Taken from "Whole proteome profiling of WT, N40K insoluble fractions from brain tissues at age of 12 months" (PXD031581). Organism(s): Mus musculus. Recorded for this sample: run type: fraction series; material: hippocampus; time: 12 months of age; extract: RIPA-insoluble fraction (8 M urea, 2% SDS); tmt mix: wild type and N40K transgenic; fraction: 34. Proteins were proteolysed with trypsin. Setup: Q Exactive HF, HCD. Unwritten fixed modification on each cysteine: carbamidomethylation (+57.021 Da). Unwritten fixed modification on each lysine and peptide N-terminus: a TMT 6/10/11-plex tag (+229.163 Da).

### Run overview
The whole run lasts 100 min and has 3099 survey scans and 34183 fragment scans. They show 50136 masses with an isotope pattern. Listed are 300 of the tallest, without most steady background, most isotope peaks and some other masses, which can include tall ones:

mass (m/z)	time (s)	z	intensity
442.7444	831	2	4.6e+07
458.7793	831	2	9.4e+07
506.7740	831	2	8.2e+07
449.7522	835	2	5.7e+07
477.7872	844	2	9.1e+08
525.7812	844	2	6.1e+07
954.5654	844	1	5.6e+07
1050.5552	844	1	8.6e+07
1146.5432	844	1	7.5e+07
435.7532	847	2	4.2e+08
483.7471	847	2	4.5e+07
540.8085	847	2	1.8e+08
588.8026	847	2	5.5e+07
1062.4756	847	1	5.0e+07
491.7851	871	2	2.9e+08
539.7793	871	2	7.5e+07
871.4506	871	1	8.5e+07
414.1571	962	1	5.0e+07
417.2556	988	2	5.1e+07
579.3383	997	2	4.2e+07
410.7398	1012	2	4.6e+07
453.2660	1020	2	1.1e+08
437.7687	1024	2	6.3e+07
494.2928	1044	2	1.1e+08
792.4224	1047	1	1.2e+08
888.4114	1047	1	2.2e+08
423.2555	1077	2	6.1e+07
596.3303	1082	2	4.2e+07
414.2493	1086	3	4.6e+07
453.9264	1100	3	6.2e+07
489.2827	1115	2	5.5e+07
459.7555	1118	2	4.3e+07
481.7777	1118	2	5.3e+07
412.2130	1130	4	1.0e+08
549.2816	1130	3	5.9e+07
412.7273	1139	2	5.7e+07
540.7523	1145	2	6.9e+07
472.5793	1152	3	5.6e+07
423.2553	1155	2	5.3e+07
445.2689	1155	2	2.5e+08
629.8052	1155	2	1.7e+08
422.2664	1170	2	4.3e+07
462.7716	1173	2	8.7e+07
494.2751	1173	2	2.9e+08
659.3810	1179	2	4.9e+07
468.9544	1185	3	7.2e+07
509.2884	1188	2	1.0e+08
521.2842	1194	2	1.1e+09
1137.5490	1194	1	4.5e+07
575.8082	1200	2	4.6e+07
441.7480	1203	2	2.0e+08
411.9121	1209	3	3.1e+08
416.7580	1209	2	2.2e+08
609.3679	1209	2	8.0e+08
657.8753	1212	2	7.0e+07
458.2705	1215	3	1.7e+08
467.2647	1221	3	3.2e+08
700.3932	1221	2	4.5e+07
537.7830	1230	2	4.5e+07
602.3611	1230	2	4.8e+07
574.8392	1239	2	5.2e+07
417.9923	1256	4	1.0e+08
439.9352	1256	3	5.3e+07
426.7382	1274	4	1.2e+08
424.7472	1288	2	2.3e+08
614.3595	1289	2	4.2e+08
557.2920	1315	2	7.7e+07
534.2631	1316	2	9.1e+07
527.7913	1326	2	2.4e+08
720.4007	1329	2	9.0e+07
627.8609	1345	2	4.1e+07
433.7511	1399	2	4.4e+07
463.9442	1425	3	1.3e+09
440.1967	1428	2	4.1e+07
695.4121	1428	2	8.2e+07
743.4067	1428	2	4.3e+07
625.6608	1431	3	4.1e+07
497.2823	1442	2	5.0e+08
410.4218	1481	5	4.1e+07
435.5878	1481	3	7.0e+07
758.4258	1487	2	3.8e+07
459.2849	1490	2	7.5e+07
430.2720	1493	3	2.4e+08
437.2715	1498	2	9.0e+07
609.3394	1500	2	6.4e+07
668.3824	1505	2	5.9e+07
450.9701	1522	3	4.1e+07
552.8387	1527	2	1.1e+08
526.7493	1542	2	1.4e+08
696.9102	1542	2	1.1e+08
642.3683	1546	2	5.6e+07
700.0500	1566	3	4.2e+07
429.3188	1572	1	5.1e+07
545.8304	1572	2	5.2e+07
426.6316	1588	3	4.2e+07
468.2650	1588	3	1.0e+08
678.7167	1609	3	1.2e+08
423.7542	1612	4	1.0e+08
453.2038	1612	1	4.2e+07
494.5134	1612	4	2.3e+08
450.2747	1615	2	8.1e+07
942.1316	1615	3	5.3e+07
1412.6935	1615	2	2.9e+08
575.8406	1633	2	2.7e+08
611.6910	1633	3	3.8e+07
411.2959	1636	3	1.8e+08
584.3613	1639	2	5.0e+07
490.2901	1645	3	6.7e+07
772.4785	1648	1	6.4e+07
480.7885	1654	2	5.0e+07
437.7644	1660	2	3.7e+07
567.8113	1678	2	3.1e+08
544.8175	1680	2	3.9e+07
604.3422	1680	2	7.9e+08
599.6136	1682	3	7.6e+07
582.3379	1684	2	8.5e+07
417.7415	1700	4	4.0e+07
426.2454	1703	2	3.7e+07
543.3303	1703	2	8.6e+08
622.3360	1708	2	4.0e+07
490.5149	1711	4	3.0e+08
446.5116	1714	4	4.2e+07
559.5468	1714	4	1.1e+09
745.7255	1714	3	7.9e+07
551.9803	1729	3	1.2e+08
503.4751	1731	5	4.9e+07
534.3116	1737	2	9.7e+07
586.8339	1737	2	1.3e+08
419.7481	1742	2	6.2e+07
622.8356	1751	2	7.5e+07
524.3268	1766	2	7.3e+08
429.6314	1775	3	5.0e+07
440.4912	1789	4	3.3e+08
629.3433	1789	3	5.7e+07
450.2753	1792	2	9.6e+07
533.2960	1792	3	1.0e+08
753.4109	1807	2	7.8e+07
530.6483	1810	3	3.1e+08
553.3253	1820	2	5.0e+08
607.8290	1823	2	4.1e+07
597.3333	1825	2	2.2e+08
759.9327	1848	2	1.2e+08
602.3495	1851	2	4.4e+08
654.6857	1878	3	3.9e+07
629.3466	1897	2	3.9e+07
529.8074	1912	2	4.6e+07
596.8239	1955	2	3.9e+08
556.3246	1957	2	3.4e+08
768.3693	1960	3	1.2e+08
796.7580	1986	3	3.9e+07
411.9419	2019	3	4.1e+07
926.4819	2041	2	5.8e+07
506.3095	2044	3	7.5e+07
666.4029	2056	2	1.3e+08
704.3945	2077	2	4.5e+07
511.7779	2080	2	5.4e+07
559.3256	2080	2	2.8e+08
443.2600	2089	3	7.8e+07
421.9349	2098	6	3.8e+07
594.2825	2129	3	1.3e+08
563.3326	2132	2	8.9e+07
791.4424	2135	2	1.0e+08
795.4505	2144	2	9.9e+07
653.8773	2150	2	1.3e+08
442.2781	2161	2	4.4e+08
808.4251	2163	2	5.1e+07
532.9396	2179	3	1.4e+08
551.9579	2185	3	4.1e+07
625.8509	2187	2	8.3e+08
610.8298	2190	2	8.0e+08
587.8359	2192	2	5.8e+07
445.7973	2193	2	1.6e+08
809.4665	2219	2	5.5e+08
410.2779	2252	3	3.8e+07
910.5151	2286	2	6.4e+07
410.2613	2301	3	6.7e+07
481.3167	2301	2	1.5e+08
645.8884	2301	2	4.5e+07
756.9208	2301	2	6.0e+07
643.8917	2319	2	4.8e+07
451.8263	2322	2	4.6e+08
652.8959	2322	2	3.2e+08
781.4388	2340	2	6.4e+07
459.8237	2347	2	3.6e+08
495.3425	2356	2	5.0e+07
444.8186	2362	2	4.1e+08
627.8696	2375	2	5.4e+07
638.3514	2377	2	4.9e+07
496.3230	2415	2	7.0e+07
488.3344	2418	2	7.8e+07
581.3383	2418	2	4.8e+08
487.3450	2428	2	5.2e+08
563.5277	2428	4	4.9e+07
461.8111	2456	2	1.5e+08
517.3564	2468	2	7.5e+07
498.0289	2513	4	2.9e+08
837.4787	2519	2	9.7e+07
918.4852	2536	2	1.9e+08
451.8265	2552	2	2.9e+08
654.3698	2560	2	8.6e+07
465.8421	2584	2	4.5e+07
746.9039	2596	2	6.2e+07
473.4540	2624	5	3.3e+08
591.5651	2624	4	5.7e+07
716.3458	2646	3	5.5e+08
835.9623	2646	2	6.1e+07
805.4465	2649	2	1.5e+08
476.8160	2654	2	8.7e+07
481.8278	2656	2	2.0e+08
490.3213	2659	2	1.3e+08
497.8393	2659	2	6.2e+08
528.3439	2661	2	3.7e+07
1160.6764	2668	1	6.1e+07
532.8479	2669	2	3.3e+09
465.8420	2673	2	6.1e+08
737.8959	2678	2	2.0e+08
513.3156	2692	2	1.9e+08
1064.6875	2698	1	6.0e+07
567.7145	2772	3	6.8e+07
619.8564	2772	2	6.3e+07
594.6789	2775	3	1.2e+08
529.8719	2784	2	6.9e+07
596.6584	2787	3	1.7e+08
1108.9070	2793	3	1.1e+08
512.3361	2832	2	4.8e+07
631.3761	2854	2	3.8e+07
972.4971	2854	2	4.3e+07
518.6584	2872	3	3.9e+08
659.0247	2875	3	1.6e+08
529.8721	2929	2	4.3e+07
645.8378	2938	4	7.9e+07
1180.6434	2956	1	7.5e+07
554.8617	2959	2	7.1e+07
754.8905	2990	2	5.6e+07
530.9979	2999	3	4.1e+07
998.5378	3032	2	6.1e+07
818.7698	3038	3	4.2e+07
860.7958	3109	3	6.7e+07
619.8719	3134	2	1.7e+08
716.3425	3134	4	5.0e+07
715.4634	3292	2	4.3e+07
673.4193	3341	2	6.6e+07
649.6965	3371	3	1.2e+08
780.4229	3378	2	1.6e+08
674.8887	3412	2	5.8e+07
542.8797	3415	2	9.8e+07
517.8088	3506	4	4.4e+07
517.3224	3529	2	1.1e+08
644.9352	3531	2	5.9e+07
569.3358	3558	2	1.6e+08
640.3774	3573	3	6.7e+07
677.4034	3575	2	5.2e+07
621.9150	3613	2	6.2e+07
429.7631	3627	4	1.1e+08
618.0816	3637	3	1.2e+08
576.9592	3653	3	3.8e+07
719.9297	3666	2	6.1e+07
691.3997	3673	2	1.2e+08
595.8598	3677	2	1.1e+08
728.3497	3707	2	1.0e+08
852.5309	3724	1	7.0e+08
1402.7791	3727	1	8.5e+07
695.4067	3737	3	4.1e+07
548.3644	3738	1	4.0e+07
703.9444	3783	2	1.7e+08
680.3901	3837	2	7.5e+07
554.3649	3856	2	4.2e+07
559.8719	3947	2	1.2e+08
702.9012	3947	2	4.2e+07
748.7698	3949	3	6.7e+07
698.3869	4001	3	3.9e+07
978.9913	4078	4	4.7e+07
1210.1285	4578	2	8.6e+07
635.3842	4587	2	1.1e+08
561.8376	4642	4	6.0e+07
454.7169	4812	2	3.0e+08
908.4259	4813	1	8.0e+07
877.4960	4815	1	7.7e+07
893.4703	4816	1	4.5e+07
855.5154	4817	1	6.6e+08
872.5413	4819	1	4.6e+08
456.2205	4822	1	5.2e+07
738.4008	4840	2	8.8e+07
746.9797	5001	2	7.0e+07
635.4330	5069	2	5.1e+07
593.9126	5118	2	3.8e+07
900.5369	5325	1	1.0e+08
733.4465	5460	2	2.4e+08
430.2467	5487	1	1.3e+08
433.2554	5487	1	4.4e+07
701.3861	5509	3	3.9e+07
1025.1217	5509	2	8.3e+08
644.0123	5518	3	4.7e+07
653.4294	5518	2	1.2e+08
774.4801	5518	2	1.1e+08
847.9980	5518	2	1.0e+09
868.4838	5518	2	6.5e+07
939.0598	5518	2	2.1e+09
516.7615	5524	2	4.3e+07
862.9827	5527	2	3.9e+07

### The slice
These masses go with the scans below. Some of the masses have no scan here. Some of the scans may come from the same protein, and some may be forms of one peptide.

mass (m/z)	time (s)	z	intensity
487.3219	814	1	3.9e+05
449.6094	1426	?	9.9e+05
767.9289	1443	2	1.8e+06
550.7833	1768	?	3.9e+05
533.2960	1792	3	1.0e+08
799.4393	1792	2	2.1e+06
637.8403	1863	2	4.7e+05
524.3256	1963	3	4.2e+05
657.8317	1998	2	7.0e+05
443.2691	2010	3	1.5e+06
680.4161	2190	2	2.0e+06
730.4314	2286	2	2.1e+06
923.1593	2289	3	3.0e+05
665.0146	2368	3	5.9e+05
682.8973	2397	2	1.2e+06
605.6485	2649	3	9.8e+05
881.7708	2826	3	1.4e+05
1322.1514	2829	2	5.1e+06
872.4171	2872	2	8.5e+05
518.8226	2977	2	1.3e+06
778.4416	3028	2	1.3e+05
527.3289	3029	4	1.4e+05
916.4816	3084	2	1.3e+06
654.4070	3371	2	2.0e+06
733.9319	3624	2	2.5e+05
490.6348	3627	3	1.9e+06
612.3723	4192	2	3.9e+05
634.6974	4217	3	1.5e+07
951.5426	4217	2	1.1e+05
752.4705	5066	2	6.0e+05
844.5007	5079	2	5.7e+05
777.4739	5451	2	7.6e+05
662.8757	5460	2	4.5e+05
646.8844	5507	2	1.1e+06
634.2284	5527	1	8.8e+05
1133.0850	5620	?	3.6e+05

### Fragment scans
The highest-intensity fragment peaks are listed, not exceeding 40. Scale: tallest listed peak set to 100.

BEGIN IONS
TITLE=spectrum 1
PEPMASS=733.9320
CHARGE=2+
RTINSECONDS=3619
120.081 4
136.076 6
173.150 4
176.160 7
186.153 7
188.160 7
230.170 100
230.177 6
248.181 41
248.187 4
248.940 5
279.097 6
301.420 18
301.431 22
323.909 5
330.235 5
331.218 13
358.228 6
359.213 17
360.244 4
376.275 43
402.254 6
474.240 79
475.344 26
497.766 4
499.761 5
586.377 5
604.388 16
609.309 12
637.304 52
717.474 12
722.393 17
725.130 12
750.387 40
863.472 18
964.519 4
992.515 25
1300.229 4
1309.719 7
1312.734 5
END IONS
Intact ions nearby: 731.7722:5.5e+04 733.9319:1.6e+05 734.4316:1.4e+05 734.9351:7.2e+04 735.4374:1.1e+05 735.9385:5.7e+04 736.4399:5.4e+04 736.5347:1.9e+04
Fragment matches:
* 376.275 = y1
* 475.344 = y2
* 604.388 = y3
* 717.474 = y4
* 359.213 = b1
* 474.240 = b2
* 637.304 = b3
* 750.387 = b4
* 863.472 = b5
* 992.515 = b6
* 586.377 = y3-H2O
* 331.218 = a1
* 609.309 = a3
* 722.393 = a4
* 964.519 = a6
* 279.097 = internal DY
* 136.076 = imm(Y)
* 230.170 = cleaved tag
Proposed peptides:
  EDYIIEVK (0.99)
Protein: Contactin-3 (Cntn3, Q07409)

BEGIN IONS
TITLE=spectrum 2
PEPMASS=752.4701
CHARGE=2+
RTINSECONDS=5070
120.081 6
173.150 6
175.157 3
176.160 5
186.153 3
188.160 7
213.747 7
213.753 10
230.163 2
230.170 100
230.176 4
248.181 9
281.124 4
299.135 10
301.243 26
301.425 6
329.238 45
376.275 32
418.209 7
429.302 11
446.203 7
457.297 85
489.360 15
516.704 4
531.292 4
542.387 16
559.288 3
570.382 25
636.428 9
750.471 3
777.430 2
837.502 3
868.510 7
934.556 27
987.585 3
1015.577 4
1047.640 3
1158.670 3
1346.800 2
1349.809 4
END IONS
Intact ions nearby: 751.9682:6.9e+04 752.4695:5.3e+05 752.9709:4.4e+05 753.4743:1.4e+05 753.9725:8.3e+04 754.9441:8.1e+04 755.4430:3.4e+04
Fragment matches:
* 376.275 = y1
* 489.360 = y2
* 636.428 = y3
* 750.471 = y4
* 837.502 = y5
* 934.556 = y6
* 1047.640 = y7
* 329.238 = b1
* 457.297 = b2
* 570.382 = b3
* 868.510 = b6
* 1015.577 = b7
* 1158.670 = y8-NH3
* 301.243 = a1
* 429.302 = a2
* 542.387 = a3
* 987.585 = a7
* 281.124 = internal PSN-H2O
* 299.135 = internal PSN
* 446.203 = internal PSNF
* 559.288 = internal PSNFL
* 120.081 = imm(F)
* 230.170 = cleaved tag
Proposed peptides:
  VQLPSNFLK (0.99)
Protein: NACHT and WD repeat domain-containing protein 2 (Nwd2, Q6P5U7)

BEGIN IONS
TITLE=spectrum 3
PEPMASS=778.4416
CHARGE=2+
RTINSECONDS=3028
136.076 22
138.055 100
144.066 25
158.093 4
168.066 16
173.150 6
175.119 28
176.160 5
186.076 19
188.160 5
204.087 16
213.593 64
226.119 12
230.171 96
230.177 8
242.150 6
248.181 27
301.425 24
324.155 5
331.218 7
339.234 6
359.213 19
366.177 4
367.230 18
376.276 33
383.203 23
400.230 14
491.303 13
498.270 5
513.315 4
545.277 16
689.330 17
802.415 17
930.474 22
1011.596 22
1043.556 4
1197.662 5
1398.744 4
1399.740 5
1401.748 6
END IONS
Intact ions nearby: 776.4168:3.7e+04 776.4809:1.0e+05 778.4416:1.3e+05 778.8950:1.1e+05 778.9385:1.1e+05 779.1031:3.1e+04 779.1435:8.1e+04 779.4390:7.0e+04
Fragment matches:
* 175.119 = y1
* 400.230 = y3
* 513.315 = y4
* 1011.596 = y9
* 1197.662 = y11
* 359.213 = b1
* 545.277 = b3
* 689.330 = b5
* 802.415 = b6
* 930.474 = b7
* 1043.556 = b8
* 158.093 = y1-NH3
* 383.203 = y3-NH3
* 331.218 = a1
* 230.171 = cleaved tag
Proposed peptides:
  EADGSLQLLPQR (0.90)
Protein: Alanine--tRNA ligase, mitochondrial (Aars2, Q14CH7)

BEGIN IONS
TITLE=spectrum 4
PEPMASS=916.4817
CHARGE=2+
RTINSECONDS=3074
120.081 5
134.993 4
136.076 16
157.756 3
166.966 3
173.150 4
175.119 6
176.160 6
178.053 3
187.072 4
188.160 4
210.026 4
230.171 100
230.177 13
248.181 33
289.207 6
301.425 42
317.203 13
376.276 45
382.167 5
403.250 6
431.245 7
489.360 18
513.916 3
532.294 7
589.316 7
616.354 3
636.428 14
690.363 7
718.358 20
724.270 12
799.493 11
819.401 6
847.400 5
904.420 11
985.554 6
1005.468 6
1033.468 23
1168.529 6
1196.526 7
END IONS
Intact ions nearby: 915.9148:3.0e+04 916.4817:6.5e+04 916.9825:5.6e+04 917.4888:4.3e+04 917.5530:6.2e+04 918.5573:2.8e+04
Fragment matches:
* 376.276 = y1
* 489.360 = y2
* 636.428 = y3
* 799.493 = y4
* 985.554 = y6
* 317.203 = b1
* 431.245 = b2
* 532.294 = b3
* 589.316 = b4
* 718.358 = b5
* 847.400 = b6
* 904.420 = b7
* 1033.468 = b8
* 1196.526 = b9
* 289.207 = a1
* 403.250 = a2
* 690.363 = a5
* 819.401 = a6
* 1005.468 = a8
* 1168.529 = a9
* 187.072 = internal GE
* 120.081 = imm(F)
* 136.076 = imm(Y)
* 230.171 = cleaved tag
Proposed peptides:
  SNTGEEGEYFLK (0.99)
Protein: RNA-binding protein Nova-2 (Nova2, A0A1W2P872)

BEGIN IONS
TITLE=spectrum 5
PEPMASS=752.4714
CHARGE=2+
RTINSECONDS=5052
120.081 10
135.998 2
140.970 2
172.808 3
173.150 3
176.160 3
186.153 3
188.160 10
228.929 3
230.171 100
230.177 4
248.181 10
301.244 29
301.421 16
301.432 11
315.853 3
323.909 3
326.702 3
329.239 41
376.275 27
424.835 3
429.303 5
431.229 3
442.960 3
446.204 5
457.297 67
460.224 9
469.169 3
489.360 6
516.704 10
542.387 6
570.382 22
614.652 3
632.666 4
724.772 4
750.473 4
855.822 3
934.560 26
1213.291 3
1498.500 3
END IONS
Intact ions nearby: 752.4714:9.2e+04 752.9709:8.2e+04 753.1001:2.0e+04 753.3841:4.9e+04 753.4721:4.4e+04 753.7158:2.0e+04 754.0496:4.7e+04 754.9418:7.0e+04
Same precursor as scan 2 and at about the same time. Recurring here: scan 2's b1, b2, b3, y1, y2, y4 and y6.
Fragment matches:
* 376.275 = y1
* 489.360 = y2
* 750.473 = y4
* 934.560 = y6
* 329.239 = b1
* 457.297 = b2
* 570.382 = b3
* 301.244 = a1
* 429.303 = a2
* 542.387 = a3
* 446.204 = internal PSNF
* 120.081 = imm(F)
* 230.171 = cleaved tag
Proposed peptides:
  VQLPSNFLK (0.98)
Protein: NACHT and WD repeat domain-containing protein 2 (Nwd2, Q6P5U7)

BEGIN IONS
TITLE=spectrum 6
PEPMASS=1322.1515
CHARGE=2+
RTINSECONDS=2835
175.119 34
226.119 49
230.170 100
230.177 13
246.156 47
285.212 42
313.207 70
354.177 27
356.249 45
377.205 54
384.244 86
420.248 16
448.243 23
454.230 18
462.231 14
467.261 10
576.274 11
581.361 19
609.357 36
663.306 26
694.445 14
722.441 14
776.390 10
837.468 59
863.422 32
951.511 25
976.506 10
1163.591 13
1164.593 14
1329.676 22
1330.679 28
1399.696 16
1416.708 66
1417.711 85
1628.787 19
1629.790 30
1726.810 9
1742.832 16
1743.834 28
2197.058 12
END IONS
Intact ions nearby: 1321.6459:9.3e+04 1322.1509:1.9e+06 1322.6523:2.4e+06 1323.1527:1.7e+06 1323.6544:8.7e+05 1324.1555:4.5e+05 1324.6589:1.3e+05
Fragment matches:
* 175.119 = y1
* 246.156 = y2
* 462.231 = y4
* 576.274 = y5
* 663.306 = y6
* 776.390 = y7
* 863.422 = y8
* 976.506 = y9
* 1329.676 = y12
* 1416.708 = y13
* 1628.787 = y15
* 1742.832 = y16
* 377.205 = b1
* 448.243 = b2
* 384.244 = b2-CH4SO
* 609.357 = b4-CH4SO
* 722.441 = b5-CH4SO
* 837.468 = b6-CH4SO
* 951.511 = b7-CH4SO
* 1163.591 = b9-CH4SO
* 420.248 = a2
* 354.177 = internal PQQ
* 454.230 = internal PQLD
* 467.261 = internal PQQI
* 230.170 = cleaved tag
* 1164.593 = b9-CH4SO iso1
* 1330.679 = y12 iso1
* 1417.711 = y13 iso1
* 1629.790 = y15 iso1
* 1743.834 = y16 iso1
Proposed peptides:
  M[Oxidation]APQLDNPDSPQQISISNSEAR (0.99)
Protein: Laminin subunit alpha-2 (Lama2, Q60675)

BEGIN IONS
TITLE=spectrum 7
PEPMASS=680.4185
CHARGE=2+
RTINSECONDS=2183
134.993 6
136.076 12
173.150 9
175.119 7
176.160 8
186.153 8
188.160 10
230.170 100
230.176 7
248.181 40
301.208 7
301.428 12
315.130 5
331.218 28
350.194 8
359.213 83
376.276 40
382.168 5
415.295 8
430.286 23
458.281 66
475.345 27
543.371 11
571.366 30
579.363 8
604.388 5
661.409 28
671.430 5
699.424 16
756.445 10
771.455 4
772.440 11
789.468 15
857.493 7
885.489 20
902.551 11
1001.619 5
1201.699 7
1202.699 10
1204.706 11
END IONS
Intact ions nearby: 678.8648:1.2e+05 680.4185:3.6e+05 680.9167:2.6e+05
Fragment matches:
* 376.276 = y1
* 475.345 = y2
* 604.388 = y3
* 661.409 = y4
* 789.468 = y5
* 902.551 = y6
* 1001.619 = y7
* 359.213 = b1
* 458.281 = b2
* 571.366 = b3
* 699.424 = b4
* 756.445 = b5
* 885.489 = b6
* 771.455 = y5-H2O
* 772.440 = y5-NH3
* 331.218 = a1
* 430.286 = a2
* 543.371 = a3
* 671.430 = a4
* 857.493 = a6
* 315.130 = internal QGE
* 230.170 = cleaved tag
Proposed peptides:
  EVIQGEVK (0.99)
Protein: Centrosome-associated protein CEP250 (Cep250, Q60952)

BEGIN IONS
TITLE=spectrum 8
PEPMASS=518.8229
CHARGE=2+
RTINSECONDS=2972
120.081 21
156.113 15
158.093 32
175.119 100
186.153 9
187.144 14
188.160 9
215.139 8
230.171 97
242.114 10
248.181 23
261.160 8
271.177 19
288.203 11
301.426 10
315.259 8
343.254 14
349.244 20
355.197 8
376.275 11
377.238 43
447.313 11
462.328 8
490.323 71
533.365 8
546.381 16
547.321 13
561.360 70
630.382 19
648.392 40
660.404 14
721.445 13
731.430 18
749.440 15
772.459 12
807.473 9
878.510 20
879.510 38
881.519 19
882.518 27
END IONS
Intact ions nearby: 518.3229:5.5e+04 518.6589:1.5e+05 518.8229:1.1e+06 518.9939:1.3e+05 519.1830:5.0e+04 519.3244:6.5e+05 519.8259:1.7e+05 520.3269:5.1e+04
Fragment matches:
* 175.119 = y1
* 288.203 = y2
* 547.321 = y5
* 660.404 = y6
* 377.238 = b1
* 490.323 = b2
* 561.360 = b3
* 648.392 = b4
* 749.440 = b5
* 158.093 = y1-NH3
* 271.177 = y2-NH3
* 630.382 = b4-H2O
* 731.430 = b5-H2O
* 349.244 = a1
* 462.328 = a2
* 533.365 = a3
* 721.445 = a5
* 187.144 = internal TL-CO
* 215.139 = internal TL
* 120.081 = imm(F)
* 230.171 = cleaved tag
Proposed peptides:
  FLASTLR (0.99)
Protein: NACHT and WD repeat domain-containing protein 2 (Nwd2, Q6P5U7)

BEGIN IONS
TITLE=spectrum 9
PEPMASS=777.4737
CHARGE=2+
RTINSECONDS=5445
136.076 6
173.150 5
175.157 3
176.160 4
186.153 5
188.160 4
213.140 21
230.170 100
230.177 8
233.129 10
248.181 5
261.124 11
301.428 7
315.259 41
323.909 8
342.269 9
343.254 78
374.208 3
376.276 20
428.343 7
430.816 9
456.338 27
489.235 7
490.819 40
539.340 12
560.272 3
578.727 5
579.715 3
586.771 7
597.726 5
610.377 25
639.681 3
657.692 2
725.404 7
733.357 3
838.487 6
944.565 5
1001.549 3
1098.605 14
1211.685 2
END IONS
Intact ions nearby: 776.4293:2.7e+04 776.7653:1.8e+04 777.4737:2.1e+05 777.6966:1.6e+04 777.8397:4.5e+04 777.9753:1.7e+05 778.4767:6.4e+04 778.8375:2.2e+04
Fragment matches:
* 376.276 = y1
* 539.340 = y2
* 610.377 = y3
* 725.404 = y4
* 838.487 = y5
* 1001.549 = y6
* 1098.605 = y7
* 1211.685 = y8
* 343.254 = b1
* 456.338 = b2
* 944.565 = b6
* 315.259 = a1
* 428.343 = a2
* 233.129 = internal PY-CO
* 261.124 = internal PY
* 374.208 = internal IPY
* 489.235 = internal PYLD
* 560.272 = internal PYLDA
* 136.076 = imm(Y)
* 230.170 = cleaved tag
Proposed peptides:
  IIPYLDAYK (0.99)
Protein: Rho GTPase-activating protein 5 (Arhgap5, P97393)

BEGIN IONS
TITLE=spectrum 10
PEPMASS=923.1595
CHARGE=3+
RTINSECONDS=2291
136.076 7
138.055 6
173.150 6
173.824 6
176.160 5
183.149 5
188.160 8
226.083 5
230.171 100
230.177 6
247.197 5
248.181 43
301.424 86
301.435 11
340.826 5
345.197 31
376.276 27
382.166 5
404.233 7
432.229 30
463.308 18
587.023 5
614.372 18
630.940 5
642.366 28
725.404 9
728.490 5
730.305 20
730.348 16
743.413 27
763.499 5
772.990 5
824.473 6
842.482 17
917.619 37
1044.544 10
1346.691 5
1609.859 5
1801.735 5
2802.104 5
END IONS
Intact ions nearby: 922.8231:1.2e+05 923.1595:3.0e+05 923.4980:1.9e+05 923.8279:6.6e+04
Fragment matches:
* 376.276 = y1
* 917.619 = y4
* 345.197 = b1
* 432.229 = b2
* 642.366 = b4
* 743.413 = b5
* 842.482 = b6
* 1044.544 = b8
* 725.404 = b5-H2O
* 824.473 = b6-H2O
* 404.233 = a2
* 614.372 = a4
* 230.171 = cleaved tag
Proposed peptides:
  DSPITVSDSSESNEATPSKK isolated at M+1 (0.80)
  DSPITVSDSSESN[Deamidated]EATPSKK (0.05)
Protein: NACHT and WD repeat domain-containing protein 2 (Nwd2, Q6P5U7)

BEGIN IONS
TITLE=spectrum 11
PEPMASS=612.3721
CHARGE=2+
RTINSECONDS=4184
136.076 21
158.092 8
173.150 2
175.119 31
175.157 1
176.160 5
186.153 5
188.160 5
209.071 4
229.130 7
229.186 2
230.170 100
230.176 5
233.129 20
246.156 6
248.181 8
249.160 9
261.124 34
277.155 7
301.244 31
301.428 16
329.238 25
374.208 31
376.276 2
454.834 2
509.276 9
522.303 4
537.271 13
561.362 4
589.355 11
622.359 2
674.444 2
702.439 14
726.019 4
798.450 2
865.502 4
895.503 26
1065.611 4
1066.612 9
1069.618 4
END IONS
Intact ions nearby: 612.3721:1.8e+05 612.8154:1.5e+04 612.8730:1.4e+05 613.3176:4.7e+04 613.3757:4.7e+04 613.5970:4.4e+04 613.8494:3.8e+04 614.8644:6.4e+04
Fragment matches:
* 175.119 = y1
* 246.156 = y2
* 522.303 = y4
* 798.450 = y6
* 895.503 = y7
* 329.238 = b1
* 589.355 = b3
* 702.439 = b4
* 865.502 = b5
* 158.092 = y1-NH3
* 229.130 = y2-NH3
* 301.244 = a1
* 561.362 = a3
* 674.444 = a4
* 374.208 = internal PYL
* 537.271 = internal PYLY
* 136.076 = imm(Y)
* 230.170 = cleaved tag
Proposed peptides:
  VPYLYIAR (0.99)
Protein: NACHT and WD repeat domain-containing protein 2 (Nwd2, Q6P5U7)

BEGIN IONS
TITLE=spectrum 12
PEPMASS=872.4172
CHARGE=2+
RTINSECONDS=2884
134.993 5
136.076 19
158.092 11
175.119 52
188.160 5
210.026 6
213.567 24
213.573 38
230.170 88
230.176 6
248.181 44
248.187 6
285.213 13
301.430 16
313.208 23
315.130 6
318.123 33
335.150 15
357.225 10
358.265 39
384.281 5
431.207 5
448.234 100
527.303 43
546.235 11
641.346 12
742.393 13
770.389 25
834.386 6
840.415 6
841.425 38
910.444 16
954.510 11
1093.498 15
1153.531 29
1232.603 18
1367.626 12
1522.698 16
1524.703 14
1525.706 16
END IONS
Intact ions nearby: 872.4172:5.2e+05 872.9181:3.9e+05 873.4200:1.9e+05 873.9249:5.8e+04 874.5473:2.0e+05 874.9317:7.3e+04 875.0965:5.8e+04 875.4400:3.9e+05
Fragment matches:
* 175.119 = y1
* 335.150 = y2
* 448.234 = b2
* 834.386 = b5
* 158.092 = y1-NH3
* 318.123 = y2-NH3
* 431.207 = y3-NH3
* 770.389 = b5-CH4SO
* 230.170 = cleaved tag
Proposed peptides:
  M[Oxidation]AEEQDFAQLCR isolated at M+1 (0.50)
Protein: Kelch-like protein 22 (Klhl22, Q99JN2), if the peptide is right

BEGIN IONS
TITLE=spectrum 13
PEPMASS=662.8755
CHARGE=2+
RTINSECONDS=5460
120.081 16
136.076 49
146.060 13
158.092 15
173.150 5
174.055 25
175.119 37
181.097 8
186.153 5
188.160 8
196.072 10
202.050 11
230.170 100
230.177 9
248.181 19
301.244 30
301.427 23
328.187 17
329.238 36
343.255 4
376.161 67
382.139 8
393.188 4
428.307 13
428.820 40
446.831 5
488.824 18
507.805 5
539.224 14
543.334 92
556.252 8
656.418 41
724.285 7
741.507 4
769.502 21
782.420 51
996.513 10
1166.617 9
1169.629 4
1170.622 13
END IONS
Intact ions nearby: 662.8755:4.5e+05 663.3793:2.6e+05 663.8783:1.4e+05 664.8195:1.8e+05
Fragment matches:
* 175.119 = y1
* 393.188 = y2
* 556.252 = y3
* 782.420 = y5
* 996.513 = y7
* 329.238 = b1
* 428.307 = b2
* 543.334 = b3
* 656.418 = b4
* 769.502 = b5
* 158.092 = y1-NH3
* 376.161 = y2-NH3
* 539.224 = y3-NH3
* 301.244 = a1
* 741.507 = a5
* 328.187 = internal VDL
* 382.139 = internal YW[Dioxidation]
* 136.076 = imm(Y)
* 230.170 = cleaved tag
Proposed peptides:
  VVDLLYW[Dioxidation]R (0.90)
Protein: Reticulon-4 (Rtn4, Q99P72)

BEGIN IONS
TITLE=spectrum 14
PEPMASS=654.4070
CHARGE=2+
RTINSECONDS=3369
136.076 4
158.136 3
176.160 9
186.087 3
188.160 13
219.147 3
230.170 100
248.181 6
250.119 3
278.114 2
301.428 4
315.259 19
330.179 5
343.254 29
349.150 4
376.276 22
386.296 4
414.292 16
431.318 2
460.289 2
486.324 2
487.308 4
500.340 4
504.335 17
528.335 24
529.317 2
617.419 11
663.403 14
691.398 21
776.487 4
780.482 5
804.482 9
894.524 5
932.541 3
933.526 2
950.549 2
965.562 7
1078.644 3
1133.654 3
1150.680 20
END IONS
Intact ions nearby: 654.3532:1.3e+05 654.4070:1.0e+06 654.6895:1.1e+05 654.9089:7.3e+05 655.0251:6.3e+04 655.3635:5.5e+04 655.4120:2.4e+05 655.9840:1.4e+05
Fragment matches:
* 376.276 = y1
* 504.335 = y2
* 617.419 = y3
* 780.482 = y4
* 894.524 = y5
* 965.562 = y6
* 343.254 = b1
* 414.292 = b2
* 528.335 = b3
* 691.398 = b4
* 804.482 = b5
* 932.541 = b6
* 486.324 = y2-H2O
* 487.308 = y2-NH3
* 315.259 = a1
* 386.296 = a2
* 500.340 = a3
* 663.403 = a4
* 776.487 = a5
* 186.087 = internal AN
* 250.119 = internal NY-CO
* 278.114 = internal NY
* 349.150 = internal ANY
* 136.076 = imm(Y)
* 230.170 = cleaved tag
Proposed peptides:
  LANYLQK (0.99)

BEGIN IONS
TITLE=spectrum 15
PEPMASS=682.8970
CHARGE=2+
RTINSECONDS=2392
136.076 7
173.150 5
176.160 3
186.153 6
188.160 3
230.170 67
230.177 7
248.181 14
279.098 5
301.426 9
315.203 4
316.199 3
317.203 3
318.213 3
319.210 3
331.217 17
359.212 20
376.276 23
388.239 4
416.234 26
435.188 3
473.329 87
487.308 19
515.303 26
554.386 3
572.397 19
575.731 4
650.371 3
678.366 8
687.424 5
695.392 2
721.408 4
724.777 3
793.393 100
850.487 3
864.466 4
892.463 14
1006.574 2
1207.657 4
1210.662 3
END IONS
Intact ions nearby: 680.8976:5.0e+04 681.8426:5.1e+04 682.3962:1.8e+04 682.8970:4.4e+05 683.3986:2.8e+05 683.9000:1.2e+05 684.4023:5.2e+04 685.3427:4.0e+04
Fragment matches:
* 376.276 = y1
* 473.329 = y2
* 572.397 = y3
* 687.424 = y4
* 850.487 = y5
* 1006.574 = y7
* 359.212 = b1
* 416.234 = b2
* 515.303 = b3
* 678.366 = b4
* 793.393 = b5
* 892.463 = b6
* 554.386 = y3-H2O
* 331.217 = a1
* 388.239 = a2
* 487.308 = a3
* 650.371 = a4
* 864.466 = a6
* 279.098 = internal YD
* 435.188 = internal GVYD
* 136.076 = imm(Y)
* 230.170 = cleaved tag
Proposed peptides:
  EGVYDVPK (0.99)
Protein: Disabled homolog 1 (Dab1, P97318)

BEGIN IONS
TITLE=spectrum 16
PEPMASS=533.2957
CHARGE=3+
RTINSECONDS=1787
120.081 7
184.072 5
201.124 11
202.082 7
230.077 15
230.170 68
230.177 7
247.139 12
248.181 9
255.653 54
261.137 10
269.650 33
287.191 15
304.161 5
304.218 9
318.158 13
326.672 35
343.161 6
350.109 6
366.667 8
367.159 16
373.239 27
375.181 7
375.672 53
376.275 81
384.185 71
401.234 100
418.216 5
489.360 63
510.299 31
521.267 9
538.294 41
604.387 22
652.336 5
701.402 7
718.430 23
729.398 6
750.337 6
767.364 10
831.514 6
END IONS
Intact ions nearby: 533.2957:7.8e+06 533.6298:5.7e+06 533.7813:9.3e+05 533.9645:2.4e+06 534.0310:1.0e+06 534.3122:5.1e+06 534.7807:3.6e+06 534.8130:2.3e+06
Fragment matches:
* 376.275 = y1
* 489.360 = y2
* 604.387 = y3
* 718.430 = y4
* 831.514 = y5
* 287.191 = b1
* 401.234 = b2
* 538.294 = b3
* 269.650 = b3++
* 652.336 = b4
* 326.672 = b4++
* 767.364 = b5
* 384.185 = b5++
* 701.402 = y4-NH3
* 521.267 = b3-NH3
* 261.137 = b3-NH3++
* 318.158 = b4-NH3++
* 750.337 = b5-NH3
* 375.181 = b5-H2O++
* 375.672 = b5-NH3++
* 373.239 = a2
* 510.299 = a3
* 202.082 = internal ND-CO
* 230.077 = internal ND
* 343.161 = internal NDL
* 230.170 = cleaved tag
Proposed peptides:
  GNHNDLNDLK (0.99)
Protein: Laminin subunit alpha-2 (Lama2, Q60675)

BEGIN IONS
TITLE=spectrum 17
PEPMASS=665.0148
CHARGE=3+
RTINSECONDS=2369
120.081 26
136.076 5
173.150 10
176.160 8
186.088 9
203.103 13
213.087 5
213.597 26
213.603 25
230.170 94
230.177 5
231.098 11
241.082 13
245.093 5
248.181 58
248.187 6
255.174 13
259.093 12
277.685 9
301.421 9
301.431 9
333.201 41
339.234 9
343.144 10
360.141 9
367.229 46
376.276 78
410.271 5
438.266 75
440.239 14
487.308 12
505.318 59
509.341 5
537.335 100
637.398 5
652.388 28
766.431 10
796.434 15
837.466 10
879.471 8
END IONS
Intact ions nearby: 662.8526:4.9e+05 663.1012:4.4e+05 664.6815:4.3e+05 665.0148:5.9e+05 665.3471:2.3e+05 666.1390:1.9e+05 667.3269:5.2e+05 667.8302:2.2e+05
Fragment matches:
* 376.276 = y1
* 505.318 = y2
* 652.388 = y3
* 766.431 = y4
* 837.466 = y5
* 367.229 = b1
* 438.266 = b2
* 537.335 = b3
* 333.201 = b4++
* 796.434 = b5
* 487.308 = y2-H2O
* 879.471 = b6-H2O
* 440.239 = b6-H2O++
* 339.234 = a1
* 410.271 = a2
* 509.341 = a3
* 186.088 = internal AN
* 203.103 = internal TE-CO
* 213.087 = internal TE-H2O
* 231.098 = internal TE
* 241.082 = internal EE-H2O
* 259.093 = internal EE
* 360.141 = internal TEE
* 120.081 = imm(F)
* 230.170 = cleaved tag
Proposed peptides:
  HAVQMTEEANFEK isolated at M+1 (0.99)
Protein: Serologically defined colon cancer antigen 8 homolog (Sdccag8, Q80UF4)

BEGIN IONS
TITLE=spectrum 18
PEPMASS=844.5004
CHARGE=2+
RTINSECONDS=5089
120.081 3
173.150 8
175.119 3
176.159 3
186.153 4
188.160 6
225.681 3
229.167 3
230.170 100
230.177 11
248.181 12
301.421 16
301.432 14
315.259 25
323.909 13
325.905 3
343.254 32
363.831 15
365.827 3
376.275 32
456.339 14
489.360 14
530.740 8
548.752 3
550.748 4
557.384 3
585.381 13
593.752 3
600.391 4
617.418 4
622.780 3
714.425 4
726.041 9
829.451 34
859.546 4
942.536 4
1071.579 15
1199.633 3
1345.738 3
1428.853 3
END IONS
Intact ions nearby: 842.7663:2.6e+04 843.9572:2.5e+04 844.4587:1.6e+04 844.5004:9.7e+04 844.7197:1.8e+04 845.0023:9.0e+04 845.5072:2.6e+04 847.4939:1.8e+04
Fragment matches:
* 376.275 = y1
* 489.360 = y2
* 617.418 = y3
* 859.546 = y5
* 1345.738 = y9
* 343.254 = b1
* 456.339 = b2
* 585.381 = b3
* 714.425 = b4
* 829.451 = b5
* 942.536 = b6
* 1071.579 = b7
* 1199.633 = b8
* 600.391 = y3-NH3
* 315.259 = a1
* 557.384 = a3
* 230.170 = cleaved tag
Proposed peptides:
  ILEEDLEQIK (0.99)
Protein: Centrosome-associated protein CEP250 (Cep250, Q60952)

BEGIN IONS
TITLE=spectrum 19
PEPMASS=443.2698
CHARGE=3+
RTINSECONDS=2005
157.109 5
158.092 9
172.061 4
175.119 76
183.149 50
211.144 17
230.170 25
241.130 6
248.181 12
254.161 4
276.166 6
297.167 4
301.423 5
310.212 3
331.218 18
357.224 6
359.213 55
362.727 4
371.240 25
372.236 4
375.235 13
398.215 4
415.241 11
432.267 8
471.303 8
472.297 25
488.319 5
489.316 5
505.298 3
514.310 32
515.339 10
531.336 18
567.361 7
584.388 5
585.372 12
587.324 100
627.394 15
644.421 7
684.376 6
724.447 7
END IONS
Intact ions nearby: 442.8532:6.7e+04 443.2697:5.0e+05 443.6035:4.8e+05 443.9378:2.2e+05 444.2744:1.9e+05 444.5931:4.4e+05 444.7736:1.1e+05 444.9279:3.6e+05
Fragment matches:
* 175.119 = y1
* 331.218 = y2
* 432.267 = y3
* 531.336 = y4
* 644.421 = y5
* 371.240 = y6++
* 359.213 = b1
* 472.297 = b2
* 587.324 = b3
* 684.376 = b4
* 157.109 = y1-H2O
* 158.092 = y1-NH3
* 415.241 = y3-NH3
* 514.310 = y4-NH3
* 627.394 = y5-NH3
* 724.447 = y6-NH3
* 362.727 = y6-NH3++
* 183.149 = internal PI-CO
* 211.144 = internal PI
* 310.212 = internal PIV
* 357.224 = internal VTR
* 567.361 = internal PIVTR
* 230.170 = cleaved tag
Proposed peptides:
  EIDPIVTRR (0.99)
Protein: Laminin subunit alpha-2 (Lama2, Q60675)

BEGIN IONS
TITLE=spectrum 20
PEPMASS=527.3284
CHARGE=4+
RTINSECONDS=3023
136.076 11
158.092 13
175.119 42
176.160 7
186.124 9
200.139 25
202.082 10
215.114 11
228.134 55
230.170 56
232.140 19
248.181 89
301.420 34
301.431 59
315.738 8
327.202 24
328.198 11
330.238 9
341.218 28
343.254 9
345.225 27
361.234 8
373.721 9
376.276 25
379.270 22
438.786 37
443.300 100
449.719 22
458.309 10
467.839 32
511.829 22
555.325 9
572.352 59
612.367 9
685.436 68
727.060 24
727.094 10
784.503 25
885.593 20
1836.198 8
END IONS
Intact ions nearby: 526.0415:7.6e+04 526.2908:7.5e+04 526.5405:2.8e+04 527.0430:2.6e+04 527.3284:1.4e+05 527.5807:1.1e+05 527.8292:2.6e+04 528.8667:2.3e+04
Fragment matches:
* 175.119 = y1
* 232.140 = y2
* 345.225 = y3
* 458.309 = y4
* 572.352 = y5
* 685.436 = y6
* 784.503 = y7
* 379.270 = b3++
* 885.593 = b4
* 443.300 = b4++
* 511.829 = b5++
* 612.367 = b7++
* 158.092 = y1-NH3
* 215.114 = y2-NH3
* 328.198 = y3-NH3
* 555.325 = y5-NH3
* 200.139 = internal VQ-CO
* 202.082 = internal SN
* 228.134 = internal VQ
* 327.202 = internal VIN
* 341.218 = internal INL
* 230.170 = cleaved tag
Proposed peptides:
  KAVQHSNVVINLIGR (0.99)
Protein: NADH dehydrogenase [ubiquinone] 1 alpha subcomplex subunit 9, mitochondrial (Ndufa9, Q9DC69)

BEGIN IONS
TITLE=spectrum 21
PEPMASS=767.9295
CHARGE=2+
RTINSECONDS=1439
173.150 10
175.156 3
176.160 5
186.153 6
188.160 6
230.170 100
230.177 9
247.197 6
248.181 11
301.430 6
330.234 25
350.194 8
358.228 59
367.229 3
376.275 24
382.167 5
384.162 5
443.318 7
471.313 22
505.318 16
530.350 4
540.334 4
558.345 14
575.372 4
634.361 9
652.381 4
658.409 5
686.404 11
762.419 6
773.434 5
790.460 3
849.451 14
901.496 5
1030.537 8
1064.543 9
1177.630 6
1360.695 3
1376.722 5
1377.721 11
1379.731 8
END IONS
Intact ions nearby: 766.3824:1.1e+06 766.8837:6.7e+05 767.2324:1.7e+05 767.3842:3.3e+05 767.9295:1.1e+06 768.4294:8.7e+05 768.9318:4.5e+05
Fragment matches:
* 376.275 = y1
* 505.318 = y2
* 634.361 = y3
* 762.419 = y4
* 849.451 = y5
* 1064.543 = y7
* 1177.630 = y8
* 358.228 = b1
* 471.313 = b2
* 558.345 = b3
* 686.404 = b4
* 773.434 = b5
* 901.496 = b6
* 1030.537 = b7
* 540.334 = b3-H2O
* 330.234 = a1
* 443.318 = a2
* 530.350 = a3
* 658.409 = a4
* 230.170 = cleaved tag
Proposed peptides:
  QLSQSQEEK (0.99)
Protein: Centrosome-associated protein CEP250 (Cep250, Q60952)

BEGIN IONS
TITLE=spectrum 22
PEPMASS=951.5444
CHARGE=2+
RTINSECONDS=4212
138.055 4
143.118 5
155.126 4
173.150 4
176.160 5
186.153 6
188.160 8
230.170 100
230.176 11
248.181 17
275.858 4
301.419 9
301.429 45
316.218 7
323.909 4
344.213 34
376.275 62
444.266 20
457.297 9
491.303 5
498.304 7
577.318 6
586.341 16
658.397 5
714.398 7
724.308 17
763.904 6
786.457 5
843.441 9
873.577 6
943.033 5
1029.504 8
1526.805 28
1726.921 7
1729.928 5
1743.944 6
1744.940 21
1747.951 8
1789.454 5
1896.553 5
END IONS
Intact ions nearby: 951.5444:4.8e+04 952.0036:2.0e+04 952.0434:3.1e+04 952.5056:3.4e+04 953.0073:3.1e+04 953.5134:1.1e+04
Fragment matches:
* 376.275 = y1
* 491.303 = y2
* 873.577 = y5
* 344.213 = b1
* 457.297 = b2
* 586.341 = b3
* 714.398 = b4
* 843.441 = b5
* 1029.504 = b7
* 1526.805 = b11
* 763.904 = b11++
* 316.218 = a1
* 943.033 = parent-NH3++
* 498.304 = internal DRLI
* 230.170 = cleaved tag
Proposed peptides:
  NLEQEADRLIDK (0.99)
Protein: Laminin subunit alpha-2 (Lama2, Q60675)

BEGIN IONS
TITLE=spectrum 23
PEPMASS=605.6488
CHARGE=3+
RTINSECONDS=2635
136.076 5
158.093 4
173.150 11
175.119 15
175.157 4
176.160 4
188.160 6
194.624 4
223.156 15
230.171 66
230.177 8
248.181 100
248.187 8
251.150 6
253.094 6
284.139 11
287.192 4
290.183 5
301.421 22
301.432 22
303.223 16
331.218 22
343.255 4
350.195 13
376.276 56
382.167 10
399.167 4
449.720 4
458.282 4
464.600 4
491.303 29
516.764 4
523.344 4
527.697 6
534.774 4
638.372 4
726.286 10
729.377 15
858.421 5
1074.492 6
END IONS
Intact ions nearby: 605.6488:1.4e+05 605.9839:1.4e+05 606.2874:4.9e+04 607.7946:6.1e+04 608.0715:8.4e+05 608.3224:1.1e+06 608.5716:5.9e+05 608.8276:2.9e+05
Fragment matches:
* 376.276 = y1
* 491.303 = y2
* 331.218 = b1
* 729.377 = b4
* 858.421 = b5
* 1074.492 = b7
* 303.223 = a1
* 399.167 = internal PWD
* 230.171 = cleaved tag
Proposed peptides:
  TPWDETDHIDK (0.99)
Protein: Rho GTPase-activating protein 5 (Arhgap5, P97393)

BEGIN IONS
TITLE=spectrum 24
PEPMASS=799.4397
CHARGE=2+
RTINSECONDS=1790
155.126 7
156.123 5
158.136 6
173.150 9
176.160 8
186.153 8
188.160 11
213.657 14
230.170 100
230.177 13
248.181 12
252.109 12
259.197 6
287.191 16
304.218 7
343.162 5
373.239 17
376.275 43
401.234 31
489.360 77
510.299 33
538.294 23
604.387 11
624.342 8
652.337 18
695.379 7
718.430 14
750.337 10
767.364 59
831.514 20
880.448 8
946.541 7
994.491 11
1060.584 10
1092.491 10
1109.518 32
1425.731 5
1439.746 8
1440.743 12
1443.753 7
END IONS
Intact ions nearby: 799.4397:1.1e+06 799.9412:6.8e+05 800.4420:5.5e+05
Same neutral mass as scan 16, at another charge and at about the same time. Shared peaks include that scan's b3, b4, b5, y1, y2, y3, y4 and y5.
Fragment matches:
* 376.275 = y1
* 489.360 = y2
* 604.387 = y3
* 718.430 = y4
* 831.514 = y5
* 946.541 = y6
* 1060.584 = y7
* 287.191 = b1
* 401.234 = b2
* 538.294 = b3
* 652.337 = b4
* 767.364 = b5
* 880.448 = b6
* 994.491 = b7
* 1109.518 = b8
* 750.337 = b5-NH3
* 1092.491 = b8-NH3
* 259.197 = a1
* 373.239 = a2
* 510.299 = a3
* 624.342 = a4
* 252.109 = internal NH
* 343.162 = internal NDL
* 230.170 = cleaved tag
Proposed peptides:
  GNHNDLNDLK (0.99)
Protein: Laminin subunit alpha-2 (Lama2, Q60675)

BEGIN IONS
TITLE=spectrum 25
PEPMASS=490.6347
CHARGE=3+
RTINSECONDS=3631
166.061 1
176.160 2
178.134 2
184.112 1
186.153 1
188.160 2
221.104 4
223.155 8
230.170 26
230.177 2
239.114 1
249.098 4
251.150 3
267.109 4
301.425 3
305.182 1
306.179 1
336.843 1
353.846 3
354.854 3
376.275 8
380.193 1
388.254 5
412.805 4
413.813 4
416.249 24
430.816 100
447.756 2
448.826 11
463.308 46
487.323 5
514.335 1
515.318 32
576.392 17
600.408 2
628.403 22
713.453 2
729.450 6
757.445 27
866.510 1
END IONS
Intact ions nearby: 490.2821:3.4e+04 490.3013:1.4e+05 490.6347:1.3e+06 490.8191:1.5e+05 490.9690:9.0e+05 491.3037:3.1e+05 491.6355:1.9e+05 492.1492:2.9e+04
Fragment matches:
* 376.275 = y1
* 463.308 = y2
* 576.392 = y3
* 713.453 = y4
* 416.249 = b1
* 515.318 = b2
* 628.403 = b3
* 757.445 = b4
* 447.756 = b5++
* 223.155 = y2-H2O++
* 388.254 = a1
* 487.323 = a2
* 600.408 = a3
* 729.450 = a4
* 239.114 = internal EH-CO
* 249.098 = internal EH-H2O
* 251.150 = internal HI
* 267.109 = internal EH
* 380.193 = internal LEH
* 230.170 = cleaved tag
Proposed peptides:
  WVLEHISK (0.99)
Protein: Nuclease EXOG, mitochondrial (Exog, Q8C163)

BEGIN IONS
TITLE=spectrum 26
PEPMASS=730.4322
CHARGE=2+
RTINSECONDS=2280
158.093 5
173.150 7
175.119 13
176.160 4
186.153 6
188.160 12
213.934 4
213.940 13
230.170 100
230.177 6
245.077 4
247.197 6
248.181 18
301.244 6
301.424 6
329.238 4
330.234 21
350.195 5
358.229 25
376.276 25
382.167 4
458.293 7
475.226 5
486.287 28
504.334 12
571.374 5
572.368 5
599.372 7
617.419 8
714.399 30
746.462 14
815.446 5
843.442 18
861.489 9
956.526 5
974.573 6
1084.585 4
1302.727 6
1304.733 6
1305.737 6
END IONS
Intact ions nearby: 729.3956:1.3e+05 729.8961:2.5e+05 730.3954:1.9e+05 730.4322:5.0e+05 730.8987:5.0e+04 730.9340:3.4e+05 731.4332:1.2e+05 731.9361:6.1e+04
Fragment matches:
* 376.276 = y1
* 504.334 = y2
* 617.419 = y3
* 746.462 = y4
* 861.489 = y5
* 974.573 = y6
* 358.229 = b1
* 486.287 = b2
* 599.372 = b3
* 714.399 = b4
* 843.442 = b5
* 956.526 = b6
* 1084.585 = b7
* 330.234 = a1
* 458.293 = a2
* 571.374 = a3
* 815.446 = a5
* 245.077 = internal DE
* 230.170 = cleaved tag
Proposed peptides:
  QQIDELQK (0.99)
Protein: Centrosome-associated protein CEP250 (Cep250, Q60952)

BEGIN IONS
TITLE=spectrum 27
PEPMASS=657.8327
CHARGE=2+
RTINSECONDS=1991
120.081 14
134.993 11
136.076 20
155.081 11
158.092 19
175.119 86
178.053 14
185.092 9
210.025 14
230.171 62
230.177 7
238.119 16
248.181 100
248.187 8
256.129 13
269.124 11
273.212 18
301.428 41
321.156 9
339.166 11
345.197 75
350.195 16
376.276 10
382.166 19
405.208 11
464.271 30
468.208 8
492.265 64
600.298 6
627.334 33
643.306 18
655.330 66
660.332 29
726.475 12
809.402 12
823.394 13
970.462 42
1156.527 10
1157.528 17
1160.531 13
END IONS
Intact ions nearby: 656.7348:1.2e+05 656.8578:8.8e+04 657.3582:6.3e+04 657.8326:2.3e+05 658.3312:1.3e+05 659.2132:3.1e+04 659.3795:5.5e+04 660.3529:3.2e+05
Fragment matches:
* 175.119 = y1
* 405.208 = y3
* 660.332 = y6
* 823.394 = y7
* 970.462 = y8
* 345.197 = b1
* 492.265 = b2
* 655.330 = b3
* 809.402 = b5
* 158.092 = y1-NH3
* 643.306 = y6-NH3
* 464.271 = a2
* 627.334 = a3
* 155.081 = internal PG
* 238.119 = internal PGT-H2O
* 256.129 = internal PGT
* 120.081 = imm(F)
* 136.076 = imm(Y)
* 230.171 = cleaved tag
Proposed peptides:
  DFYPGTTER (0.99)
Protein: RNA-binding protein Nova-2 (Nova2, A0A1W2P872) (or a close relative)

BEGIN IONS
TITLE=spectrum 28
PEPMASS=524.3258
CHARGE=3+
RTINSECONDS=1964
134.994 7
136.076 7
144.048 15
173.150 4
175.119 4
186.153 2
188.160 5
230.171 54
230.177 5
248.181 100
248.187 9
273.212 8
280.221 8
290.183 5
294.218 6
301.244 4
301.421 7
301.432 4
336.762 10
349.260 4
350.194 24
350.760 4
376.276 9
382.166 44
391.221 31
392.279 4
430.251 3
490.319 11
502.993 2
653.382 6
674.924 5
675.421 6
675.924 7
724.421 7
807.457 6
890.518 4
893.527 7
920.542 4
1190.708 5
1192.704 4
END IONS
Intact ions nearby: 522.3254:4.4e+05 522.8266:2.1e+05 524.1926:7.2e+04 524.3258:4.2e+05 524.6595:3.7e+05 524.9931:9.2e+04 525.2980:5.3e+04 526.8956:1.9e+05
Fragment matches:
* 376.276 = y1
* 490.319 = y3
* 653.382 = y4
* 724.421 = y5
* 294.218 = b1++
* 350.760 = b2++
* 807.457 = y6-CH4SO
* 920.542 = y7-CH4SO
* 502.993 = parent-CH4SO+++
* 136.076 = imm(Y)
* 230.171 = cleaved tag
Proposed peptides:
  KLM[Oxidation]AYGGK (0.90)
Protein: Laminin subunit alpha-2 (Lama2, Q60675)

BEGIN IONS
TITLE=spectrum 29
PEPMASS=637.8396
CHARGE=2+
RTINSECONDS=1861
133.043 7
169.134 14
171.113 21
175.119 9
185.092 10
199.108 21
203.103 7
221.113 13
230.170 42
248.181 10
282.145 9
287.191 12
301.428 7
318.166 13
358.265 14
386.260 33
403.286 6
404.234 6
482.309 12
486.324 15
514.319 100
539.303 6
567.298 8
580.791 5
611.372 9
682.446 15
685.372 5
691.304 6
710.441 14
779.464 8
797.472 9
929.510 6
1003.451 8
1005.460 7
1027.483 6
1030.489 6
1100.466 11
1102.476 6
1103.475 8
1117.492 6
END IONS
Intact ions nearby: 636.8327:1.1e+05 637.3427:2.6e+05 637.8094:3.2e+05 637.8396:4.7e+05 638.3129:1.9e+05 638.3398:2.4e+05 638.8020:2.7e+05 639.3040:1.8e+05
Fragment matches:
* 221.113 = y2
* 318.166 = y3
* 287.191 = b1
* 386.260 = b2
* 514.319 = b3
* 611.372 = b4
* 710.441 = b5
* 797.472 = b6
* 203.103 = y2-H2O
* 779.464 = b6-H2O
* 358.265 = a2
* 486.324 = a3
* 682.446 = a5
* 171.113 = internal PT-CO
* 199.108 = internal PT
* 133.043 = imm(C(cam))
* 230.170 = cleaved tag
Proposed peptides:
  GVQPVSCPTT (0.90)
Protein: Laminin subunit alpha-2 (Lama2, Q60675)

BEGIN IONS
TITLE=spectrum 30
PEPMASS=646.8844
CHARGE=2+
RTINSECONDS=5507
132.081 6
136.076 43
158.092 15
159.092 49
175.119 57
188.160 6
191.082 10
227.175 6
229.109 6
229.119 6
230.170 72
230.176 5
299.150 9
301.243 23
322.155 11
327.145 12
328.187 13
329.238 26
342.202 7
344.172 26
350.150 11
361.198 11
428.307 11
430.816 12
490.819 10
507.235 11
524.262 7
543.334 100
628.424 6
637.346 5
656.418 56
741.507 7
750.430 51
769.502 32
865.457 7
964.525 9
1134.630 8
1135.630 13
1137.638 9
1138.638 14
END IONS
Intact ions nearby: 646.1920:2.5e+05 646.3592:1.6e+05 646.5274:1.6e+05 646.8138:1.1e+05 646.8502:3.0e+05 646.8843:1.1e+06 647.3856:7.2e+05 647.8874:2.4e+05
Relative to scan 13, this peptide measures about 31.98 Da lighter. Recurring here: that scan's b1, b2, b3, b4, b5 and y1. Shifted by that mass: scan 13's y2 to 361.198, y3 to 524.262, y5 to 750.430, y7 to 964.525.
Fragment matches:
* 175.119 = y1
* 361.198 = y2
* 524.262 = y3
* 637.346 = y4
* 750.430 = y5
* 865.457 = y6
* 964.525 = y7
* 329.238 = b1
* 428.307 = b2
* 543.334 = b3
* 656.418 = b4
* 769.502 = b5
* 158.092 = y1-NH3
* 344.172 = y2-NH3
* 507.235 = y3-NH3
* 301.243 = a1
* 628.424 = a4
* 741.507 = a5
* 227.175 = internal LL
* 229.119 = internal DL
* 322.155 = internal YW-CO
* 328.187 = internal VDL
* 342.202 = internal DLL
* 350.150 = internal YW
* 136.076 = imm(Y)
* 159.092 = imm(W)
* 230.170 = cleaved tag
Proposed peptides:
  VVDLLYWR (0.99)
Protein: Reticulon-4 (Rtn4, Q99P72)

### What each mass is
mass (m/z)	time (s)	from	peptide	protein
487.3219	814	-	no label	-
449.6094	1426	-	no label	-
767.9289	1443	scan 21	QLSQSQEEK	Cep250
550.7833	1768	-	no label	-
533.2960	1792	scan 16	GNHNDLNDLK	Lama2
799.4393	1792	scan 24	GNHNDLNDLK	Lama2
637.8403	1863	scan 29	GVQPVSCPTT	Lama2
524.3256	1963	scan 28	KLM[Oxidation]AYGGK	Lama2
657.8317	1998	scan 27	DFYPGTTER	Nova2 (or a close relative)
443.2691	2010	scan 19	EIDPIVTRR	Lama2
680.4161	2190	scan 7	EVIQGEVK	Cep250
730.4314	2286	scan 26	QQIDELQK	Cep250
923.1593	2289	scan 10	DSPITVSDSSESNEATPSKK isolated at M+1 (uncertain)	Nwd2
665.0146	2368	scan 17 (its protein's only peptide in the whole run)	HAVQMTEEANFEK isolated at M+1	Sdccag8 (rests on one peptide)
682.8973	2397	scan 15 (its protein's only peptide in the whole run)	EGVYDVPK	Dab1 (rests on one peptide)
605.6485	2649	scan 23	TPWDETDHIDK	Arhgap5
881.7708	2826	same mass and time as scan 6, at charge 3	M[Oxidation]APQLDNPDSPQQISISNSEAR	Lama2
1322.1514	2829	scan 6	M[Oxidation]APQLDNPDSPQQISISNSEAR	Lama2
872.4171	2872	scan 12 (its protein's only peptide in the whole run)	M[Oxidation]AEEQDFAQLCR isolated at M+1 (uncertain)	Klhl22, if the peptide is right (rests on one peptide)
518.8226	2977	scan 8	FLASTLR	Nwd2
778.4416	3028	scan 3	EADGSLQLLPQR	Aars2
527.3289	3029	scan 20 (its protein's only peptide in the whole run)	KAVQHSNVVINLIGR	Ndufa9 (rests on one peptide)
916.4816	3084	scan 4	SNTGEEGEYFLK	Nova2
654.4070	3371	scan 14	LANYLQK	-
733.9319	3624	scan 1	EDYIIEVK	Cntn3
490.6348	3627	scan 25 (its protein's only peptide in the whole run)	WVLEHISK	Exog (rests on one peptide)
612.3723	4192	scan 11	VPYLYIAR	Nwd2
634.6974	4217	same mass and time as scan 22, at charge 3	NLEQEADRLIDK	Lama2
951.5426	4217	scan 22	NLEQEADRLIDK	Lama2
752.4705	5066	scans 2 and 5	VQLPSNFLK	Nwd2
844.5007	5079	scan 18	ILEEDLEQIK	Cep250
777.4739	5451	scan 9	IIPYLDAYK	Arhgap5
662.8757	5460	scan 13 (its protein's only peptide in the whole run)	VVDLLYW[Dioxidation]R	Rtn4 (rests on one peptide)
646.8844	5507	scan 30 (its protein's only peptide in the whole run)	VVDLLYWR	Rtn4 (rests on one peptide)
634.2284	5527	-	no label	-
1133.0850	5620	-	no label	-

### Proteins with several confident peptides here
- Scans 2, 5, 8, 10 and 11: 4 peptides of NACHT and WD repeat domain-containing protein 2 (Nwd2, Q6P5U7). These scans cover residues 703-710, 891-897, 1517-1525 and 1700-1719 of its 1742 residues.
- Scans 4 and 27: 2 peptides of RNA-binding protein Nova-2 (Nova2, A0A1W2P872). These scans cover residues 25-36 and 73-81 of its 492 residues. 1 of the peptides could also come from a close relative.
- Scans 6, 16, 19, 22, 24, 28 and 29: 6 peptides of Laminin subunit alpha-2 (Lama2, Q60675). These scans cover residues 261-269, 550-571, 1241-1248, 1986-1995, 2097-2108 and 3109-3118 of its 3118 residues.
- Scans 7, 18, 21 and 26: 4 peptides of Centrosome-associated protein CEP250 (Cep250, Q60952). These scans cover residues 803-810, 1285-1293, 1629-1636 and 1672-1681 of its 2414 residues.
- Scans 9 and 23: 2 peptides of Rho GTPase-activating protein 5 (Arhgap5, P97393). These scans cover residues 255-263 and 384-394 of its 1503 residues.